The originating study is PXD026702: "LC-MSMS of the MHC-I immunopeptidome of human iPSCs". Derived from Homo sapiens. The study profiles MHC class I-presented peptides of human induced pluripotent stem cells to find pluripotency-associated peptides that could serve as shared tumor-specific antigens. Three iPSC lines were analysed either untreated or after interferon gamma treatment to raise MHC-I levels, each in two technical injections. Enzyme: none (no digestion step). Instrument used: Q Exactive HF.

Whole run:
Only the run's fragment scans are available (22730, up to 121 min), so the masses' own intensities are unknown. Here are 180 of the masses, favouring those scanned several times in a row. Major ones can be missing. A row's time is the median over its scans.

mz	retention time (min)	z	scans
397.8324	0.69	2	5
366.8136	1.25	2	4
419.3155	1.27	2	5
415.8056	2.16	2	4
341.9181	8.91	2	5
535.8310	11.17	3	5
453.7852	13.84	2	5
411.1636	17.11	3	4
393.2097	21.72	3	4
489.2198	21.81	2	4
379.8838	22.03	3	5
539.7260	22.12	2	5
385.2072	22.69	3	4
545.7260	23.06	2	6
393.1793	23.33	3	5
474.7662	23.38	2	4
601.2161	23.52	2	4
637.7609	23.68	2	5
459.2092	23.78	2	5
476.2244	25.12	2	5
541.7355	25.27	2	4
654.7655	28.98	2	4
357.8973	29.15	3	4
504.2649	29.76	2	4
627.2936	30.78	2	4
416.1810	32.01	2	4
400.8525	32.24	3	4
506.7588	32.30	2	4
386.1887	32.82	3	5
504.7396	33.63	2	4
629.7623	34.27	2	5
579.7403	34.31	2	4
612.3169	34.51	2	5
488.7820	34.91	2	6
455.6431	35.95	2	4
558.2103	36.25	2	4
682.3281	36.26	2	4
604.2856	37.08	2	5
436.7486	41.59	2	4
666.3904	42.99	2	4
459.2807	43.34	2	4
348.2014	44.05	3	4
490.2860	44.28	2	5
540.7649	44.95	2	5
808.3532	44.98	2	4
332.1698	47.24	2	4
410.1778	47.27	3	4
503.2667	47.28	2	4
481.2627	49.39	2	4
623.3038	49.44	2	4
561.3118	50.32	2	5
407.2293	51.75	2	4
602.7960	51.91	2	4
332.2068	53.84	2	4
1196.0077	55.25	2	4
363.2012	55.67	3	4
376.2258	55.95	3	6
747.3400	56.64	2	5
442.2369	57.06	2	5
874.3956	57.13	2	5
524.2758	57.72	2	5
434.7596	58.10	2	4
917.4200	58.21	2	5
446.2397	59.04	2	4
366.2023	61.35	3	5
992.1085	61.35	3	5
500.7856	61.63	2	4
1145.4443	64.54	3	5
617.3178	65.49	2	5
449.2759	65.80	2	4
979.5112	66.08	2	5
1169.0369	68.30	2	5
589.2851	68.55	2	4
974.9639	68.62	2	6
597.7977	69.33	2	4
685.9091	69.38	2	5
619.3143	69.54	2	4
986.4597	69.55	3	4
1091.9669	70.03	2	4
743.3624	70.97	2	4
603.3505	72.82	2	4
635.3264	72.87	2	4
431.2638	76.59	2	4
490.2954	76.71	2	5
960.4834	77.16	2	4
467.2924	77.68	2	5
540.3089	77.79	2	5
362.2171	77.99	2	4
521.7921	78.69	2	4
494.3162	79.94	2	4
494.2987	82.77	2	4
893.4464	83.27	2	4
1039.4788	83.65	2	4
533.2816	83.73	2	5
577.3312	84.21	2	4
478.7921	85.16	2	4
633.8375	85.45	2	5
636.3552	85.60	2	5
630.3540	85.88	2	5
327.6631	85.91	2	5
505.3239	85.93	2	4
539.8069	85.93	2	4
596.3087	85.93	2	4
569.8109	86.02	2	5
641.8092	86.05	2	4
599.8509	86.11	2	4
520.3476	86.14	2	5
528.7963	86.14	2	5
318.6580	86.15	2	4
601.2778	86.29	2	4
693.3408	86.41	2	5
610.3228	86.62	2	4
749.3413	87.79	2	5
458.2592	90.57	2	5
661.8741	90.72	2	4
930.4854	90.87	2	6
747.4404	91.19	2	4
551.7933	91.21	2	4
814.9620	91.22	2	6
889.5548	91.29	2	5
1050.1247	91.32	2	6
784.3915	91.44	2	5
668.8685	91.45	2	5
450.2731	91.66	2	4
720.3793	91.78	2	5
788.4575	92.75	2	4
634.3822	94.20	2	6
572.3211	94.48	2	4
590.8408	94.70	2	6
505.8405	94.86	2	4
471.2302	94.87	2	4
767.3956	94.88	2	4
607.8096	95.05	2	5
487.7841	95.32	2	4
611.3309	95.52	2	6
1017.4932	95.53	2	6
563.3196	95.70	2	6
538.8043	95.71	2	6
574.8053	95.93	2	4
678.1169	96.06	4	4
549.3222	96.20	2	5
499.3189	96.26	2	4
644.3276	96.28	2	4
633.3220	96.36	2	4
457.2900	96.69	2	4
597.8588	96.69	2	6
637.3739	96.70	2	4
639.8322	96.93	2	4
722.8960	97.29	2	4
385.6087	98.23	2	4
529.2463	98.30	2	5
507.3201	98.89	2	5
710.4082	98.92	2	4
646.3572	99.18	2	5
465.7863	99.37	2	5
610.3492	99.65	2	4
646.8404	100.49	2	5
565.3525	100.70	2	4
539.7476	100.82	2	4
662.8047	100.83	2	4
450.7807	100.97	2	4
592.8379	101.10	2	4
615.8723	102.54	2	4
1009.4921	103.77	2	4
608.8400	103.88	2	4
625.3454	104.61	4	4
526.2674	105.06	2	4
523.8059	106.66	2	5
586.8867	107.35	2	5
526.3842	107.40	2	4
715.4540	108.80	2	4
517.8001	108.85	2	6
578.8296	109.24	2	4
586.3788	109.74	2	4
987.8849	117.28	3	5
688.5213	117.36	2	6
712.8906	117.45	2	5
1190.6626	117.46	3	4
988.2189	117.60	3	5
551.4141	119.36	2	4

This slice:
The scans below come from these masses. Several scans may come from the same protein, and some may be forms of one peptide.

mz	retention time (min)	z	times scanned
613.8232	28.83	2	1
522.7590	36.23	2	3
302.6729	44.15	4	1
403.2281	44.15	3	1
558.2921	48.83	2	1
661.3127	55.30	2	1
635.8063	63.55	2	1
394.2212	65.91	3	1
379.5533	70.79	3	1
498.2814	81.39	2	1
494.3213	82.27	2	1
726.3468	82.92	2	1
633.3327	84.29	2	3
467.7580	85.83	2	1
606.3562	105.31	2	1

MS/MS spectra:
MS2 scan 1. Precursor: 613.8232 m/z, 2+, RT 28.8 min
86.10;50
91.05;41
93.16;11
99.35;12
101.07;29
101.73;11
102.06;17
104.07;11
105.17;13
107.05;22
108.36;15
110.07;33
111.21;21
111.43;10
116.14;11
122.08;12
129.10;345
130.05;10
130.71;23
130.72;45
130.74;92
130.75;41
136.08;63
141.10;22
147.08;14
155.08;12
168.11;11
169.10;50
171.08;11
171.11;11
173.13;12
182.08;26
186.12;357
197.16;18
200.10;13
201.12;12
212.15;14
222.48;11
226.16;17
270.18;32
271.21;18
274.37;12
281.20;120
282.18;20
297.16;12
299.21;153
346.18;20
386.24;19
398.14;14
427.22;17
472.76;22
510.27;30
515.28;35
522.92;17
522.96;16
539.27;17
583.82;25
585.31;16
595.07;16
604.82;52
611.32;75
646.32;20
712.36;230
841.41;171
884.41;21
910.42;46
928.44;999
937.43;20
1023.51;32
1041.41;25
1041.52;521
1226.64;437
Leading candidate: GKISETTARTY [0.99]
Identified fragments: 182.08 (y1) | 510.27 (y4) | 611.32 (y5) | 712.36 (y6) | 841.41 (y7) | 928.44 (y8) | 1041.52 (y9) | 585.31 (y10^2+) | 186.12 (b2) | 299.21 (b3) | 386.24 (b4) | 515.28 (b5) | 472.76 (b9^2+) | 297.16 (y5-18^2+) | 910.42 (y8-18) | 1023.51 (y9-18) | 168.11 (b2-18) | 169.10 (b2-17) | 281.20 (b3-18) | 282.18 (b3-17) | 271.21 (a3) | 604.82 (prec-18^2+) | 1226.64 (prec) | 173.13 (int. IS-28) | 201.12 (int. IS) | 86.10 (immonium L/I) | 102.06 (immonium E) | 136.08 (immonium Y)

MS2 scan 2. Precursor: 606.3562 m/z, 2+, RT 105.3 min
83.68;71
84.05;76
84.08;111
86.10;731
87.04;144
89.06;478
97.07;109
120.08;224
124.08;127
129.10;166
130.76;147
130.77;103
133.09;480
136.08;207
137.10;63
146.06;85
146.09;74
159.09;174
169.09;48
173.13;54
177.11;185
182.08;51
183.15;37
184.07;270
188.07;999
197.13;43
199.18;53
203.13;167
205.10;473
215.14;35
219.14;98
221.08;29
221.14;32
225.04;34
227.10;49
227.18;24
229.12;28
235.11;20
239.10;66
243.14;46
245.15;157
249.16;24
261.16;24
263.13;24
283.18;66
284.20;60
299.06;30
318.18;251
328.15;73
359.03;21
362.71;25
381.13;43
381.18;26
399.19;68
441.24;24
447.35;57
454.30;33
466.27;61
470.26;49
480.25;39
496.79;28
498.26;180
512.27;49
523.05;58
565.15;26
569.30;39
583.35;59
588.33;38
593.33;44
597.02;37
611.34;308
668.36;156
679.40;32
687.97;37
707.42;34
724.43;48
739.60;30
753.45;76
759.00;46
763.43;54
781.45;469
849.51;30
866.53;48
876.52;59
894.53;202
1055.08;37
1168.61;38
Leading candidate: LPETAVIGLLW [0.98]
Identified fragments: 205.10 (y1) | 318.18 (y2) | 441.24 (b4) | 512.27 (b5) | 611.34 (b6) | 724.43 (b7) | 781.45 (b8) | 894.53 (b9) | 593.33 (b6-18) | 763.43 (b8-18) | 876.52 (b9-18) | 183.15 (a2) | 583.35 (a6) | 753.45 (a8) | 866.53 (a9) | 284.20 (int. AVI) | 328.15 (int. PET) | 399.19 (int. PETA) | 498.26 (int. PETAV) | 84.05 (immonium E-18) | 86.10 (immonium L/I) | 159.09 (immonium W)

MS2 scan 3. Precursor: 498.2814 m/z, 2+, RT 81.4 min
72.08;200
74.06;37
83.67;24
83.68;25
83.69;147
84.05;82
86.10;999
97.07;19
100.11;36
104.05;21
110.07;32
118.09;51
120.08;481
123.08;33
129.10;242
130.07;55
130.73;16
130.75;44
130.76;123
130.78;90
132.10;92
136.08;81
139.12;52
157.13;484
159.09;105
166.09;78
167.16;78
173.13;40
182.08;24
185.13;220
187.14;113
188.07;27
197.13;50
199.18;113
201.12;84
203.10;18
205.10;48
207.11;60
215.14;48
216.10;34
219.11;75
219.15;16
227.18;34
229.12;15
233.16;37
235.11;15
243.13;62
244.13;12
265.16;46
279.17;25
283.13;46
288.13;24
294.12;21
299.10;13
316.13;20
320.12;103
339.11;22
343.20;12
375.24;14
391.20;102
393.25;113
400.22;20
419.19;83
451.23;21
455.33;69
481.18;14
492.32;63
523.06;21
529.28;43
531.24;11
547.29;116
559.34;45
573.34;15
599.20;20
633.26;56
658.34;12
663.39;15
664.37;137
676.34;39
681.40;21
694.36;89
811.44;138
Leading candidate: ALFGDVKFV [0.99]
Identified fragments: 118.09 (y1) | 265.16 (y2) | 393.25 (y3) | 492.32 (y4) | 664.37 (y6) | 811.44 (y7) | 185.13 (b2) | 375.24 (y3-18) | 157.13 (a2) | 205.10 (int. FG) | 320.12 (int. FGD) | 343.20 (int. DVK) | 400.22 (int. GDVK) | 419.19 (int. FGDV) | 72.08 (immonium V) | 86.10 (immonium L/I) | 120.08 (immonium F)

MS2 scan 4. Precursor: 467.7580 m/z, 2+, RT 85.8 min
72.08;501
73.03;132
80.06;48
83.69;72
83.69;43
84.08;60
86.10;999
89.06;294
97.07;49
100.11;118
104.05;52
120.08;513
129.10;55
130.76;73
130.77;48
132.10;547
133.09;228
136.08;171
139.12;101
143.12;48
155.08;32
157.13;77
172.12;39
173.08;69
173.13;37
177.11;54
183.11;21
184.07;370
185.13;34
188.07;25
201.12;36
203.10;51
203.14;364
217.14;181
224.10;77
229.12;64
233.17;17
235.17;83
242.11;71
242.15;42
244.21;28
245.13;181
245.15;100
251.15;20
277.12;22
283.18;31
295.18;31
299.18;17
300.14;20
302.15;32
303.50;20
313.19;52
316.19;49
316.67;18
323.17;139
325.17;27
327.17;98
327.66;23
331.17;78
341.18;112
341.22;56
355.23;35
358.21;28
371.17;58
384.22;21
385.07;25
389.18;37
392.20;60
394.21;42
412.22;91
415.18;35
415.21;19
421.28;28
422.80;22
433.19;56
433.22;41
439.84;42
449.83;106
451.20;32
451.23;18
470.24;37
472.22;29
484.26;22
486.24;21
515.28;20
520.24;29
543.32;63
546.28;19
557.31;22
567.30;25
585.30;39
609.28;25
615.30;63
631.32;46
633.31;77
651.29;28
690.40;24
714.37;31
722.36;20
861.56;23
Leading candidate: MLGMLSGLI [0.98]
Identified fragments: 132.10 (y1) | 690.40 (y7) | 245.13 (b2) | 302.15 (b3) | 433.19 (b4) | 546.28 (b5) | 633.31 (b6) | 415.18 (b4-18) | 615.30 (b6-18) | 217.14 (a2) | 389.18 (int. GMLS) | 86.10 (immonium L/I) | 104.05 (immonium M)

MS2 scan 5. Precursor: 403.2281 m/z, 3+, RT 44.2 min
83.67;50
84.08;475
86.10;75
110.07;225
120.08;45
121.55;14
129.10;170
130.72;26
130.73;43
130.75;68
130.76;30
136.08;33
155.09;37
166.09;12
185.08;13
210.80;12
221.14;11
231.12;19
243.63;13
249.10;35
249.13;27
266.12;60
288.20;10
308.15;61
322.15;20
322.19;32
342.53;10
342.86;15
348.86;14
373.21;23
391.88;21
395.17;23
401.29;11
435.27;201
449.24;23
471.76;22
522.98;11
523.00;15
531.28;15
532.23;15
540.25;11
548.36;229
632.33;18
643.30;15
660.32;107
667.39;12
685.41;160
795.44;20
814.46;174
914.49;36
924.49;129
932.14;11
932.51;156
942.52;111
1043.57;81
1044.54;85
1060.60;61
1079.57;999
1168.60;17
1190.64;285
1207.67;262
Leading candidate: KHQEHILRF [0.99]
Identified fragments: 166.09 (y1) | 322.19 (y2) | 435.27 (y3) | 548.36 (y4) | 685.41 (y5) | 814.46 (y6) | 942.52 (y7) | 471.76 (y7^2+) | 1079.57 (y8) | 660.32 (b5) | 531.28 (y8-18^2+) | 249.13 (b2-17) | 643.30 (b5-17) | 322.15 (b5-17^2+) | 632.33 (a5) | 1207.67 (prec) | 266.12 (int. HQ) | 395.17 (int. HQE) | 532.23 (int. HQEH) | 84.08 (immonium K-17) | 86.10 (immonium L/I) | 110.07 (immonium H) | 120.08 (immonium F)

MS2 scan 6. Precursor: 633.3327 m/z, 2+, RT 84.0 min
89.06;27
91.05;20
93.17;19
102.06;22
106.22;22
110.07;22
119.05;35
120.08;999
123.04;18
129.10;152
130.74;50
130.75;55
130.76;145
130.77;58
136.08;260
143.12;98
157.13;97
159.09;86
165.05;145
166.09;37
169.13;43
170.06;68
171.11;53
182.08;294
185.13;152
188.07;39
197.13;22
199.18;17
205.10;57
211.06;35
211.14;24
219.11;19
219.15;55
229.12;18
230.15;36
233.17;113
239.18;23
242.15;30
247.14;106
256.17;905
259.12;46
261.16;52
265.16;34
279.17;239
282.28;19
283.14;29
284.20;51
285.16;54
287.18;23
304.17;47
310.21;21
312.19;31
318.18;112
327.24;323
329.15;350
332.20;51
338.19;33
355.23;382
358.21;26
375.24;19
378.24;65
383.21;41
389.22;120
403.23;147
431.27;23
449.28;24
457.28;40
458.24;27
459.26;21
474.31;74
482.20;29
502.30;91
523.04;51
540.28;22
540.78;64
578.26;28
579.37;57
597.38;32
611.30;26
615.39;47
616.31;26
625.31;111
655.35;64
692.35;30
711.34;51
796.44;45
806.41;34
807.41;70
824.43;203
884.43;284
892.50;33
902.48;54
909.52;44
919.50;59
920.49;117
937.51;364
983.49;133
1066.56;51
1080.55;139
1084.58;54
Leading candidate: TKFYNGLLFY [0.99]
Identified fragments: 182.08 (y1) | 329.15 (y2) | 230.15 (b2) | 540.28 (b4) | 711.34 (b6) | 824.43 (b7) | 937.51 (b8) | 1084.58 (b9) | 806.41 (b7-18) | 807.41 (b7-17) | 919.50 (b8-18) | 920.49 (b8-17) | 1066.56 (b9-18) | 796.44 (a7) | 909.52 (a8) | 284.20 (int. GLL) | 285.16 (int. NGL) | 431.27 (int. GLLF) | 482.20 (int. FYNG) | 120.08 (immonium F) | 136.08 (immonium Y)

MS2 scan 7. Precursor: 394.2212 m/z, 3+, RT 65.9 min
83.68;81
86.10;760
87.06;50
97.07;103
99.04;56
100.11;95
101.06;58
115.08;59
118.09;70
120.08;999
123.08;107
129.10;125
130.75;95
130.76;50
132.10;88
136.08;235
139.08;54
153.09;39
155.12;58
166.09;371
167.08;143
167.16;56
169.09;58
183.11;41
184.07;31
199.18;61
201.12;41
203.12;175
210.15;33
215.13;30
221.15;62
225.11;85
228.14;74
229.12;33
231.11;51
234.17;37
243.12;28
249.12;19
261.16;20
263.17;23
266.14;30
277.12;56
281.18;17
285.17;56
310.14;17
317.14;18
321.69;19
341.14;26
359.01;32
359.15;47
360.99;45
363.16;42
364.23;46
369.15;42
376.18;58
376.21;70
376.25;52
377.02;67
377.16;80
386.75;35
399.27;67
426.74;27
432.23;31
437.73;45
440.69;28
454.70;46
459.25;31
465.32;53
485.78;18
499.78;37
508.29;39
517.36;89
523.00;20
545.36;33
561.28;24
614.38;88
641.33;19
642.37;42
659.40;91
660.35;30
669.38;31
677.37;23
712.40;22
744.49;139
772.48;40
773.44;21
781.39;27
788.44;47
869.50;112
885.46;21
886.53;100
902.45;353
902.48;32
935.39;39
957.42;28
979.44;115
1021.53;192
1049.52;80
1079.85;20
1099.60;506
Leading candidate: RKFINLNEF [0.98]
Identified fragments: 166.09 (y1) | 545.36 (b4) | 659.40 (b5) | 772.48 (b6) | 386.75 (b6^2+) | 886.53 (b7) | 508.29 (b8^2+) | 277.12 (y2-18) | 642.37 (b5-17) | 321.69 (b5-17^2+) | 869.50 (b7-17) | 499.78 (b8-17^2+) | 517.36 (a4) | 744.49 (a6) | 86.10 (immonium L/I) | 87.06 (immonium N) | 120.08 (immonium F)

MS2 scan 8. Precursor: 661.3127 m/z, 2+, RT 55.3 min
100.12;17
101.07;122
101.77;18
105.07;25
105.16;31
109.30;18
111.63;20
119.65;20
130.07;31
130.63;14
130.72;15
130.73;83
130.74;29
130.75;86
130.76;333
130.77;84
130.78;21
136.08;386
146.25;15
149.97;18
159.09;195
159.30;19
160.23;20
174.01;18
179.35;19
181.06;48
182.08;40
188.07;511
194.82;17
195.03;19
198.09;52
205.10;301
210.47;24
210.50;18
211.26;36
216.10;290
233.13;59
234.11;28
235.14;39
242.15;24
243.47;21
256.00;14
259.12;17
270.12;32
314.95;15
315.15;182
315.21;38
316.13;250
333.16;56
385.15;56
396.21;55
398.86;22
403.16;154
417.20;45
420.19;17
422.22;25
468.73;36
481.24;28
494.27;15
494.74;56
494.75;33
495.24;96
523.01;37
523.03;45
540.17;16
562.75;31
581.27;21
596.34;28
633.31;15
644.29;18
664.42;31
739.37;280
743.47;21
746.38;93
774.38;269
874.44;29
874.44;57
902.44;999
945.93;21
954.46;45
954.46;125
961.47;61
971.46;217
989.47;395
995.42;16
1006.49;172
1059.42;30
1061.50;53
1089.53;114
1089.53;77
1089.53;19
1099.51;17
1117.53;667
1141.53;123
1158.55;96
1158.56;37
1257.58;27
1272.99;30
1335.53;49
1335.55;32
Leading candidate: YPDRELQSQW [0.99]
Identified fragments: 205.10 (y1) | 333.16 (y2) | 420.19 (y3) | 1061.50 (y8) | 1158.55 (y9) | 774.38 (b6) | 902.44 (b7) | 989.47 (b8) | 495.24 (b8^2+) | 1117.53 (b9) | 315.15 (y2-18) | 316.13 (y2-17) | 403.16 (y3-17) | 1141.53 (y9-17) | 971.46 (b8-18) | 1099.51 (b9-18) | 233.13 (a2) | 746.38 (a6) | 874.44 (a7) | 961.47 (a8) | 1089.53 (a9) | 198.09 (int. QS-18) | 216.10 (int. QS) | 242.15 (int. LQ) | 739.37 (int. PDRELQ) | 101.07 (immonium Q) | 136.08 (immonium Y) | 159.09 (immonium W)

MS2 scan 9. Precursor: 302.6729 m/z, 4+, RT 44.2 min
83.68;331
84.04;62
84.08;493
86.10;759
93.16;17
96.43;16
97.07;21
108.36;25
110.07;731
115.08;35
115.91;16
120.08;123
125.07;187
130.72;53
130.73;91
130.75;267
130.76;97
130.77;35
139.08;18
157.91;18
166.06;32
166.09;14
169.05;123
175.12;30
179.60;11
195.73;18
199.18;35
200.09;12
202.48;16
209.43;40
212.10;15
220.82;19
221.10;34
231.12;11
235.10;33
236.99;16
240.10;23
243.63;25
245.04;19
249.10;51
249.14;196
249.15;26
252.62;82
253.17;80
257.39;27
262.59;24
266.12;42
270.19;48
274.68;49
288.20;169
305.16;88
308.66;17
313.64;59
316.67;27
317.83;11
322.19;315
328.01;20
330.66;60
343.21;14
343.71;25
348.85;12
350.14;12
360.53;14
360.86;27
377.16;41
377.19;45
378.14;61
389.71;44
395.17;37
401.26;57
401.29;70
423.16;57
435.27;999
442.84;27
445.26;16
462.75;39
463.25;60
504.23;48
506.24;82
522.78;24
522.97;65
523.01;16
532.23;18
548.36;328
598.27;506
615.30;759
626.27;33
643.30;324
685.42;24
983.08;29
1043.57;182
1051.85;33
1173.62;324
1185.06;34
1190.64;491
The same neutral mass as scan 5, at another charge and at about the same time. Recurring here: scan 5's y1, y2, y3, y4 and y5.
Leading candidate: KHQEHILRF [0.99]
Identified fragments: 166.09 (y1) | 322.19 (y2) | 435.27 (y3) | 548.36 (y4) | 274.68 (y4^2+) | 685.42 (y5) | 343.21 (y5^2+) | 360.53 (y8^3+) | 330.66 (b5^2+) | 305.16 (y2-17) | 462.75 (y7-18^2+) | 463.25 (y7-17^2+) | 249.14 (b2-17) | 125.07 (b2-17^2+) | 377.19 (b3-17) | 506.24 (b4-17) | 643.30 (b5-17) | 266.12 (int. HQ) | 270.19 (int. LR) | 377.16 (int. HQE-18) | 395.17 (int. HQE) | 532.23 (int. HQEH) | 84.04 (immonium E-18) | 84.08 (immonium K-17) | 86.10 (immonium L/I) | 110.07 (immonium H) | 120.08 (immonium F)

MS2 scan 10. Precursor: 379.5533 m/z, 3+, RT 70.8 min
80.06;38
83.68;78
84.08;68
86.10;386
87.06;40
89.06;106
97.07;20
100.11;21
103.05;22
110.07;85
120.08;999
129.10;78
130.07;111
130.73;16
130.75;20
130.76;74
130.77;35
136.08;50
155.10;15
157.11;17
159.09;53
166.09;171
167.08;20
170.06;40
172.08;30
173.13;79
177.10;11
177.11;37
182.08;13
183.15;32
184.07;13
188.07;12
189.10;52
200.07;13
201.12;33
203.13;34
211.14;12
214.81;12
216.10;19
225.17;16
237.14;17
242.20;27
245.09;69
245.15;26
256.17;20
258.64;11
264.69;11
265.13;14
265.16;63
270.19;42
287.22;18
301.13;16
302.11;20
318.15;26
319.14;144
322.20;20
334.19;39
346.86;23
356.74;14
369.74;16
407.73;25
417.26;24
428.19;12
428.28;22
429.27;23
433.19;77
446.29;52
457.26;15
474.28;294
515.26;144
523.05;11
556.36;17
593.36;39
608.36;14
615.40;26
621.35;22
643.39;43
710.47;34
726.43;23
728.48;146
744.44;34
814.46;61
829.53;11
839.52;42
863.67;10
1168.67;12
Leading candidate: KKWISLTNF [0.98]
Identified fragments: 166.09 (y1) | 129.10 (b2^2+) | 556.36 (b4) | 643.39 (b5) | 322.20 (b5^2+) | 429.27 (b7^2+) | 369.74 (b6-18^2+) | 839.52 (b7-18) | 615.40 (a5) | 84.08 (immonium K-17) | 86.10 (immonium L/I) | 87.06 (immonium N) | 120.08 (immonium F) | 159.09 (immonium W)
Probably mixed in: RIFGFPVHY/3 at m/z 379.21, with 182.08 (y1) | 270.19 (b2) | 319.14 (y2) | 417.26 (b3) | 474.28 (b4) | 515.26 (y4) | 621.35 (b5)

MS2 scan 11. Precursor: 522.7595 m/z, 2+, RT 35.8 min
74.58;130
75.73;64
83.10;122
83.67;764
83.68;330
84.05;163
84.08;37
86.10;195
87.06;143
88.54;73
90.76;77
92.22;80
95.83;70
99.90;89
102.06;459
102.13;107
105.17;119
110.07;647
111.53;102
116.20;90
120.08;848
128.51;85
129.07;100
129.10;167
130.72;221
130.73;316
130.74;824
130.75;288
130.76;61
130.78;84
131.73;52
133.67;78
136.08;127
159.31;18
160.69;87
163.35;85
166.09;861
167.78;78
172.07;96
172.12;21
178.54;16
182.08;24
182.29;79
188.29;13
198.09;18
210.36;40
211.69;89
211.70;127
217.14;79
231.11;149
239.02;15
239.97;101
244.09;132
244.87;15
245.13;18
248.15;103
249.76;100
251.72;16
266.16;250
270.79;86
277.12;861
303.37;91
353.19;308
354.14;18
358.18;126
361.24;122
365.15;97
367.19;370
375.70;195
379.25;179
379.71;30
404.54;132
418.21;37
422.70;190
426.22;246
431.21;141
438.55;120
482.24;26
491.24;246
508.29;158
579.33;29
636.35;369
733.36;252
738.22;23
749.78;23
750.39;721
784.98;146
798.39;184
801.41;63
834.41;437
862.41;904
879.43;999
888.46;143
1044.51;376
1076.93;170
Leading candidate: HKIEAGNEF [0.99]
Identified fragments: 166.09 (y1) | 266.16 (b2) | 379.25 (b3) | 508.29 (b4) | 579.33 (b5) | 636.35 (b6) | 750.39 (b7) | 375.70 (b7^2+) | 879.43 (b8) | 277.12 (y2-18) | 248.15 (b2-18) | 361.24 (b3-18) | 733.36 (b7-17) | 367.19 (b7-17^2+) | 862.41 (b8-17) | 431.21 (b8-18^2+) | 1044.51 (prec) | 129.07 (int. AG) | 172.07 (int. GN) | 244.09 (int. NE) | 84.05 (immonium E-18) | 84.08 (immonium K-17) | 86.10 (immonium L/I) | 87.06 (immonium N) | 102.06 (immonium E) | 110.07 (immonium H) | 120.08 (immonium F)

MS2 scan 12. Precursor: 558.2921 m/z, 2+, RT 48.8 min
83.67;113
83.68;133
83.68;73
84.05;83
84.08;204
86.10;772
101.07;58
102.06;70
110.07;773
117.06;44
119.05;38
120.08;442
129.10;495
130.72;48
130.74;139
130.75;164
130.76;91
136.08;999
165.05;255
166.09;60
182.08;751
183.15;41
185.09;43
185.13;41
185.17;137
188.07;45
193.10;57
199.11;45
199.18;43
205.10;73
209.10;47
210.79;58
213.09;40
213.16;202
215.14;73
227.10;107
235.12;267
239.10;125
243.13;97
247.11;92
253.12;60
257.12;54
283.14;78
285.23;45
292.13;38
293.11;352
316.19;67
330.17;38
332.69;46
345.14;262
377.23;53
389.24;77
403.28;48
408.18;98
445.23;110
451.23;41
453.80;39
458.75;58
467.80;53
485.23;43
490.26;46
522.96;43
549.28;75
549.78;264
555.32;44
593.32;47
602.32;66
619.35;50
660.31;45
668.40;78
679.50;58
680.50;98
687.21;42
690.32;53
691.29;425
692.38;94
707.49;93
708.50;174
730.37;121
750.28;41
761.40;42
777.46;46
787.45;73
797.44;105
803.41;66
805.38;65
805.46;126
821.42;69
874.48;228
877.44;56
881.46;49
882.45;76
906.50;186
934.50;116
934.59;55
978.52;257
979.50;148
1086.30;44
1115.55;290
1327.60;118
Leading candidate: HPSKELLEY [0.98]
Identified fragments: 182.08 (y1) | 881.46 (y7) | 978.52 (y8) | 235.12 (b2) | 805.46 (b7) | 934.50 (b8) | 293.11 (y2-18) | 787.45 (b7-18) | 458.75 (b8-18^2+) | 777.46 (a7) | 906.50 (a8) | 549.28 (prec-18^2+) | 549.78 (prec-17^2+) | 555.32 (int. PSKEL) | 668.40 (int. PSKELL) | 84.05 (immonium E-18) | 84.08 (immonium K-17) | 86.10 (immonium L/I) | 102.06 (immonium E) | 110.07 (immonium H) | 136.08 (immonium Y)

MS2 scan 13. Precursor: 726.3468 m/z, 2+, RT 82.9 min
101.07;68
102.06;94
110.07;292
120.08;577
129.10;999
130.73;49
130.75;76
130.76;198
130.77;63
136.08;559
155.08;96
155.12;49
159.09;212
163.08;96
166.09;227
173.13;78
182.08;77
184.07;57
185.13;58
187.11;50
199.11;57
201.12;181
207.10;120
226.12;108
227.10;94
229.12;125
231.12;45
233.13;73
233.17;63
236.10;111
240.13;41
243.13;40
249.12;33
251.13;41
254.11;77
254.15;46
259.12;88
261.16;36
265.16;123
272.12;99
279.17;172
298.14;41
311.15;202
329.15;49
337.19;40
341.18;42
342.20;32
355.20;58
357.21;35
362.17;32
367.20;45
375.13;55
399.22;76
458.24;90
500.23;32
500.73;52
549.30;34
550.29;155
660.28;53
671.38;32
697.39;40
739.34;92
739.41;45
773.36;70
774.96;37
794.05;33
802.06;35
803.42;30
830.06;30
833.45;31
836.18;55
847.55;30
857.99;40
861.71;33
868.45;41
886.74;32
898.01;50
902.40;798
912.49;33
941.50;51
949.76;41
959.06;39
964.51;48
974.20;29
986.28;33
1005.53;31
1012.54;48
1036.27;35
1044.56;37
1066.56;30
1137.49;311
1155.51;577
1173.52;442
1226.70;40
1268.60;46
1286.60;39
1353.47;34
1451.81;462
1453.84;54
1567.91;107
Leading candidate: YPFHDIEPSSLF [0.99]
Identified fragments: 166.09 (y1) | 279.17 (y2) | 550.29 (y5) | 660.28 (b5) | 773.36 (b6) | 902.40 (b7) | 500.23 (b8^2+) | 1173.52 (b10) | 1286.60 (b11) | 261.16 (y2-18) | 1155.51 (b10-18) | 1268.60 (b11-18) | 233.13 (a2) | 254.11 (int. PSS-18) | 272.12 (int. PSS) | 739.34 (int. PFHDIE) | 102.06 (immonium E) | 110.07 (immonium H) | 120.08 (immonium F) | 136.08 (immonium Y)

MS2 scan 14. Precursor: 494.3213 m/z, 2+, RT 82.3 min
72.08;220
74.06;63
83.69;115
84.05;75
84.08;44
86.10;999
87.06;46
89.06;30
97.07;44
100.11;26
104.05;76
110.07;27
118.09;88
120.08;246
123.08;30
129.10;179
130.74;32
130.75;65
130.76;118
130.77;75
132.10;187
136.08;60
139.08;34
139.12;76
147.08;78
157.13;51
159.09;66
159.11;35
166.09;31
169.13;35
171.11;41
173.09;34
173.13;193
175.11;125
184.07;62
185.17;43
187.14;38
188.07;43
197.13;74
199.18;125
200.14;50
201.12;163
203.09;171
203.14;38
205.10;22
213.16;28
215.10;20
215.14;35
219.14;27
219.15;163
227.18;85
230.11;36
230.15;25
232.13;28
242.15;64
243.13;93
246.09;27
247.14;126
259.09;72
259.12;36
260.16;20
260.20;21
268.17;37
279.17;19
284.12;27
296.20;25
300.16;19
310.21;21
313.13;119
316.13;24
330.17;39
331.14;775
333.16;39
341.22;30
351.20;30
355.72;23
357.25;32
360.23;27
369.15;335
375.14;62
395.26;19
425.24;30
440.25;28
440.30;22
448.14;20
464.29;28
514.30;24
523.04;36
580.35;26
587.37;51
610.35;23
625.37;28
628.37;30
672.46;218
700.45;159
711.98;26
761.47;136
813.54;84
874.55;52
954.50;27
Leading candidate: ILGRFIIGV [0.99]
Identified fragments: 118.09 (y1) | 175.11 (y2) | 761.47 (y7) | 874.55 (y8) | 227.18 (b2) | 440.30 (b4) | 587.37 (b5) | 700.45 (b6) | 813.54 (b7) | 199.18 (a2) | 672.46 (a6) | 72.08 (immonium V) | 86.10 (immonium L/I) | 120.08 (immonium F)

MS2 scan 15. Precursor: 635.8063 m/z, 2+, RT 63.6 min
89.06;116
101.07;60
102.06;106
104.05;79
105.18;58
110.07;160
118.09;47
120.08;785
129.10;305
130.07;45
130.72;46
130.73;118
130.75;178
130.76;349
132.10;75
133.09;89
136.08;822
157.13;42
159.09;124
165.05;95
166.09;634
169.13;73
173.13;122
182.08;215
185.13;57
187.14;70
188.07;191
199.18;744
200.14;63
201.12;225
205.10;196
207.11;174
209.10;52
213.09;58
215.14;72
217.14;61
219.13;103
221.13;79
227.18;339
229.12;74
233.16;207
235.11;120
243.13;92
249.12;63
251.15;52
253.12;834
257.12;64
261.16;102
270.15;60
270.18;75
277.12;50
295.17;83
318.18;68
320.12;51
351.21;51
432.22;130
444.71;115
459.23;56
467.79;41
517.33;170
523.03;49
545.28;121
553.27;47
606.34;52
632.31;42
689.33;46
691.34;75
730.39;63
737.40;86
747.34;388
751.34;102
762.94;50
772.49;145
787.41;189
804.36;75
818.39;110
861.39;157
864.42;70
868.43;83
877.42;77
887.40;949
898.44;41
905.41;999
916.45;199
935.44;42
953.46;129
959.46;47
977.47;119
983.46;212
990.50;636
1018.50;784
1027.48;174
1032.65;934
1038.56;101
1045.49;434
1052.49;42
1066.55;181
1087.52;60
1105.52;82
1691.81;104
Leading candidate: AQRFEDGTISF [0.99]
Identified fragments: 166.09 (y1) | 253.12 (y2) | 632.31 (b5) | 747.34 (b6) | 804.36 (b7) | 905.41 (b8) | 1018.50 (b9) | 1105.52 (b10) | 553.27 (b10^2+) | 235.11 (y2-18) | 887.40 (b8-18) | 1087.52 (b10-18) | 877.42 (a8) | 990.50 (a9) | 101.07 (immonium Q) | 102.06 (immonium E) | 120.08 (immonium F)
Probably mixed in: LIEEGGLQHLY/2 at m/z 636.33, with 182.08 (y1) | 227.18 (b2) | 295.17 (y2) | 432.22 (y3) | 730.39 (y6) | 787.41 (y7) | 916.45 (y8) | 1045.49 (y9)

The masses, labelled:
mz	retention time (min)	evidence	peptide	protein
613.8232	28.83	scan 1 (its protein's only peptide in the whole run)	GKISETTARTY	PFKL (rests on one peptide)
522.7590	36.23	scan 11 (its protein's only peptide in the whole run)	HKIEAGNEF	DAPK3 (rests on one peptide)
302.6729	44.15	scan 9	KHQEHILRF	TRIM28
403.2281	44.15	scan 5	KHQEHILRF	TRIM28
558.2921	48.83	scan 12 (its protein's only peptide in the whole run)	HPSKELLEY	CCDC77 (rests on one peptide)
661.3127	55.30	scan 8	YPDRELQSQW	ETNK1
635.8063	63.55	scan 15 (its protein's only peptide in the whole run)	AQRFEDGTISF	MOCOS (rests on one peptide)
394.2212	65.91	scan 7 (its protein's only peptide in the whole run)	RKFINLNEF	MED24 (rests on one peptide)
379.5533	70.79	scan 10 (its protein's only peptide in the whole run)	KKWISLTNF	AAR2 (rests on one peptide)
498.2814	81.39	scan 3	ALFGDVKFV	UPP1
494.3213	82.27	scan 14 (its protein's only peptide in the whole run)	ILGRFIIGV	SLC2A1 (rests on one peptide)
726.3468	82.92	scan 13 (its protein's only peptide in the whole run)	YPFHDIEPSSLF	TRIB2 (rests on one peptide)
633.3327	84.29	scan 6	TKFYNGLLFY	WASHC4
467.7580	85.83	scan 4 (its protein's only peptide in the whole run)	MLGMLSGLI	NRP2 (rests on one peptide)
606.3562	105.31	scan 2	LPETAVIGLLW	BZW2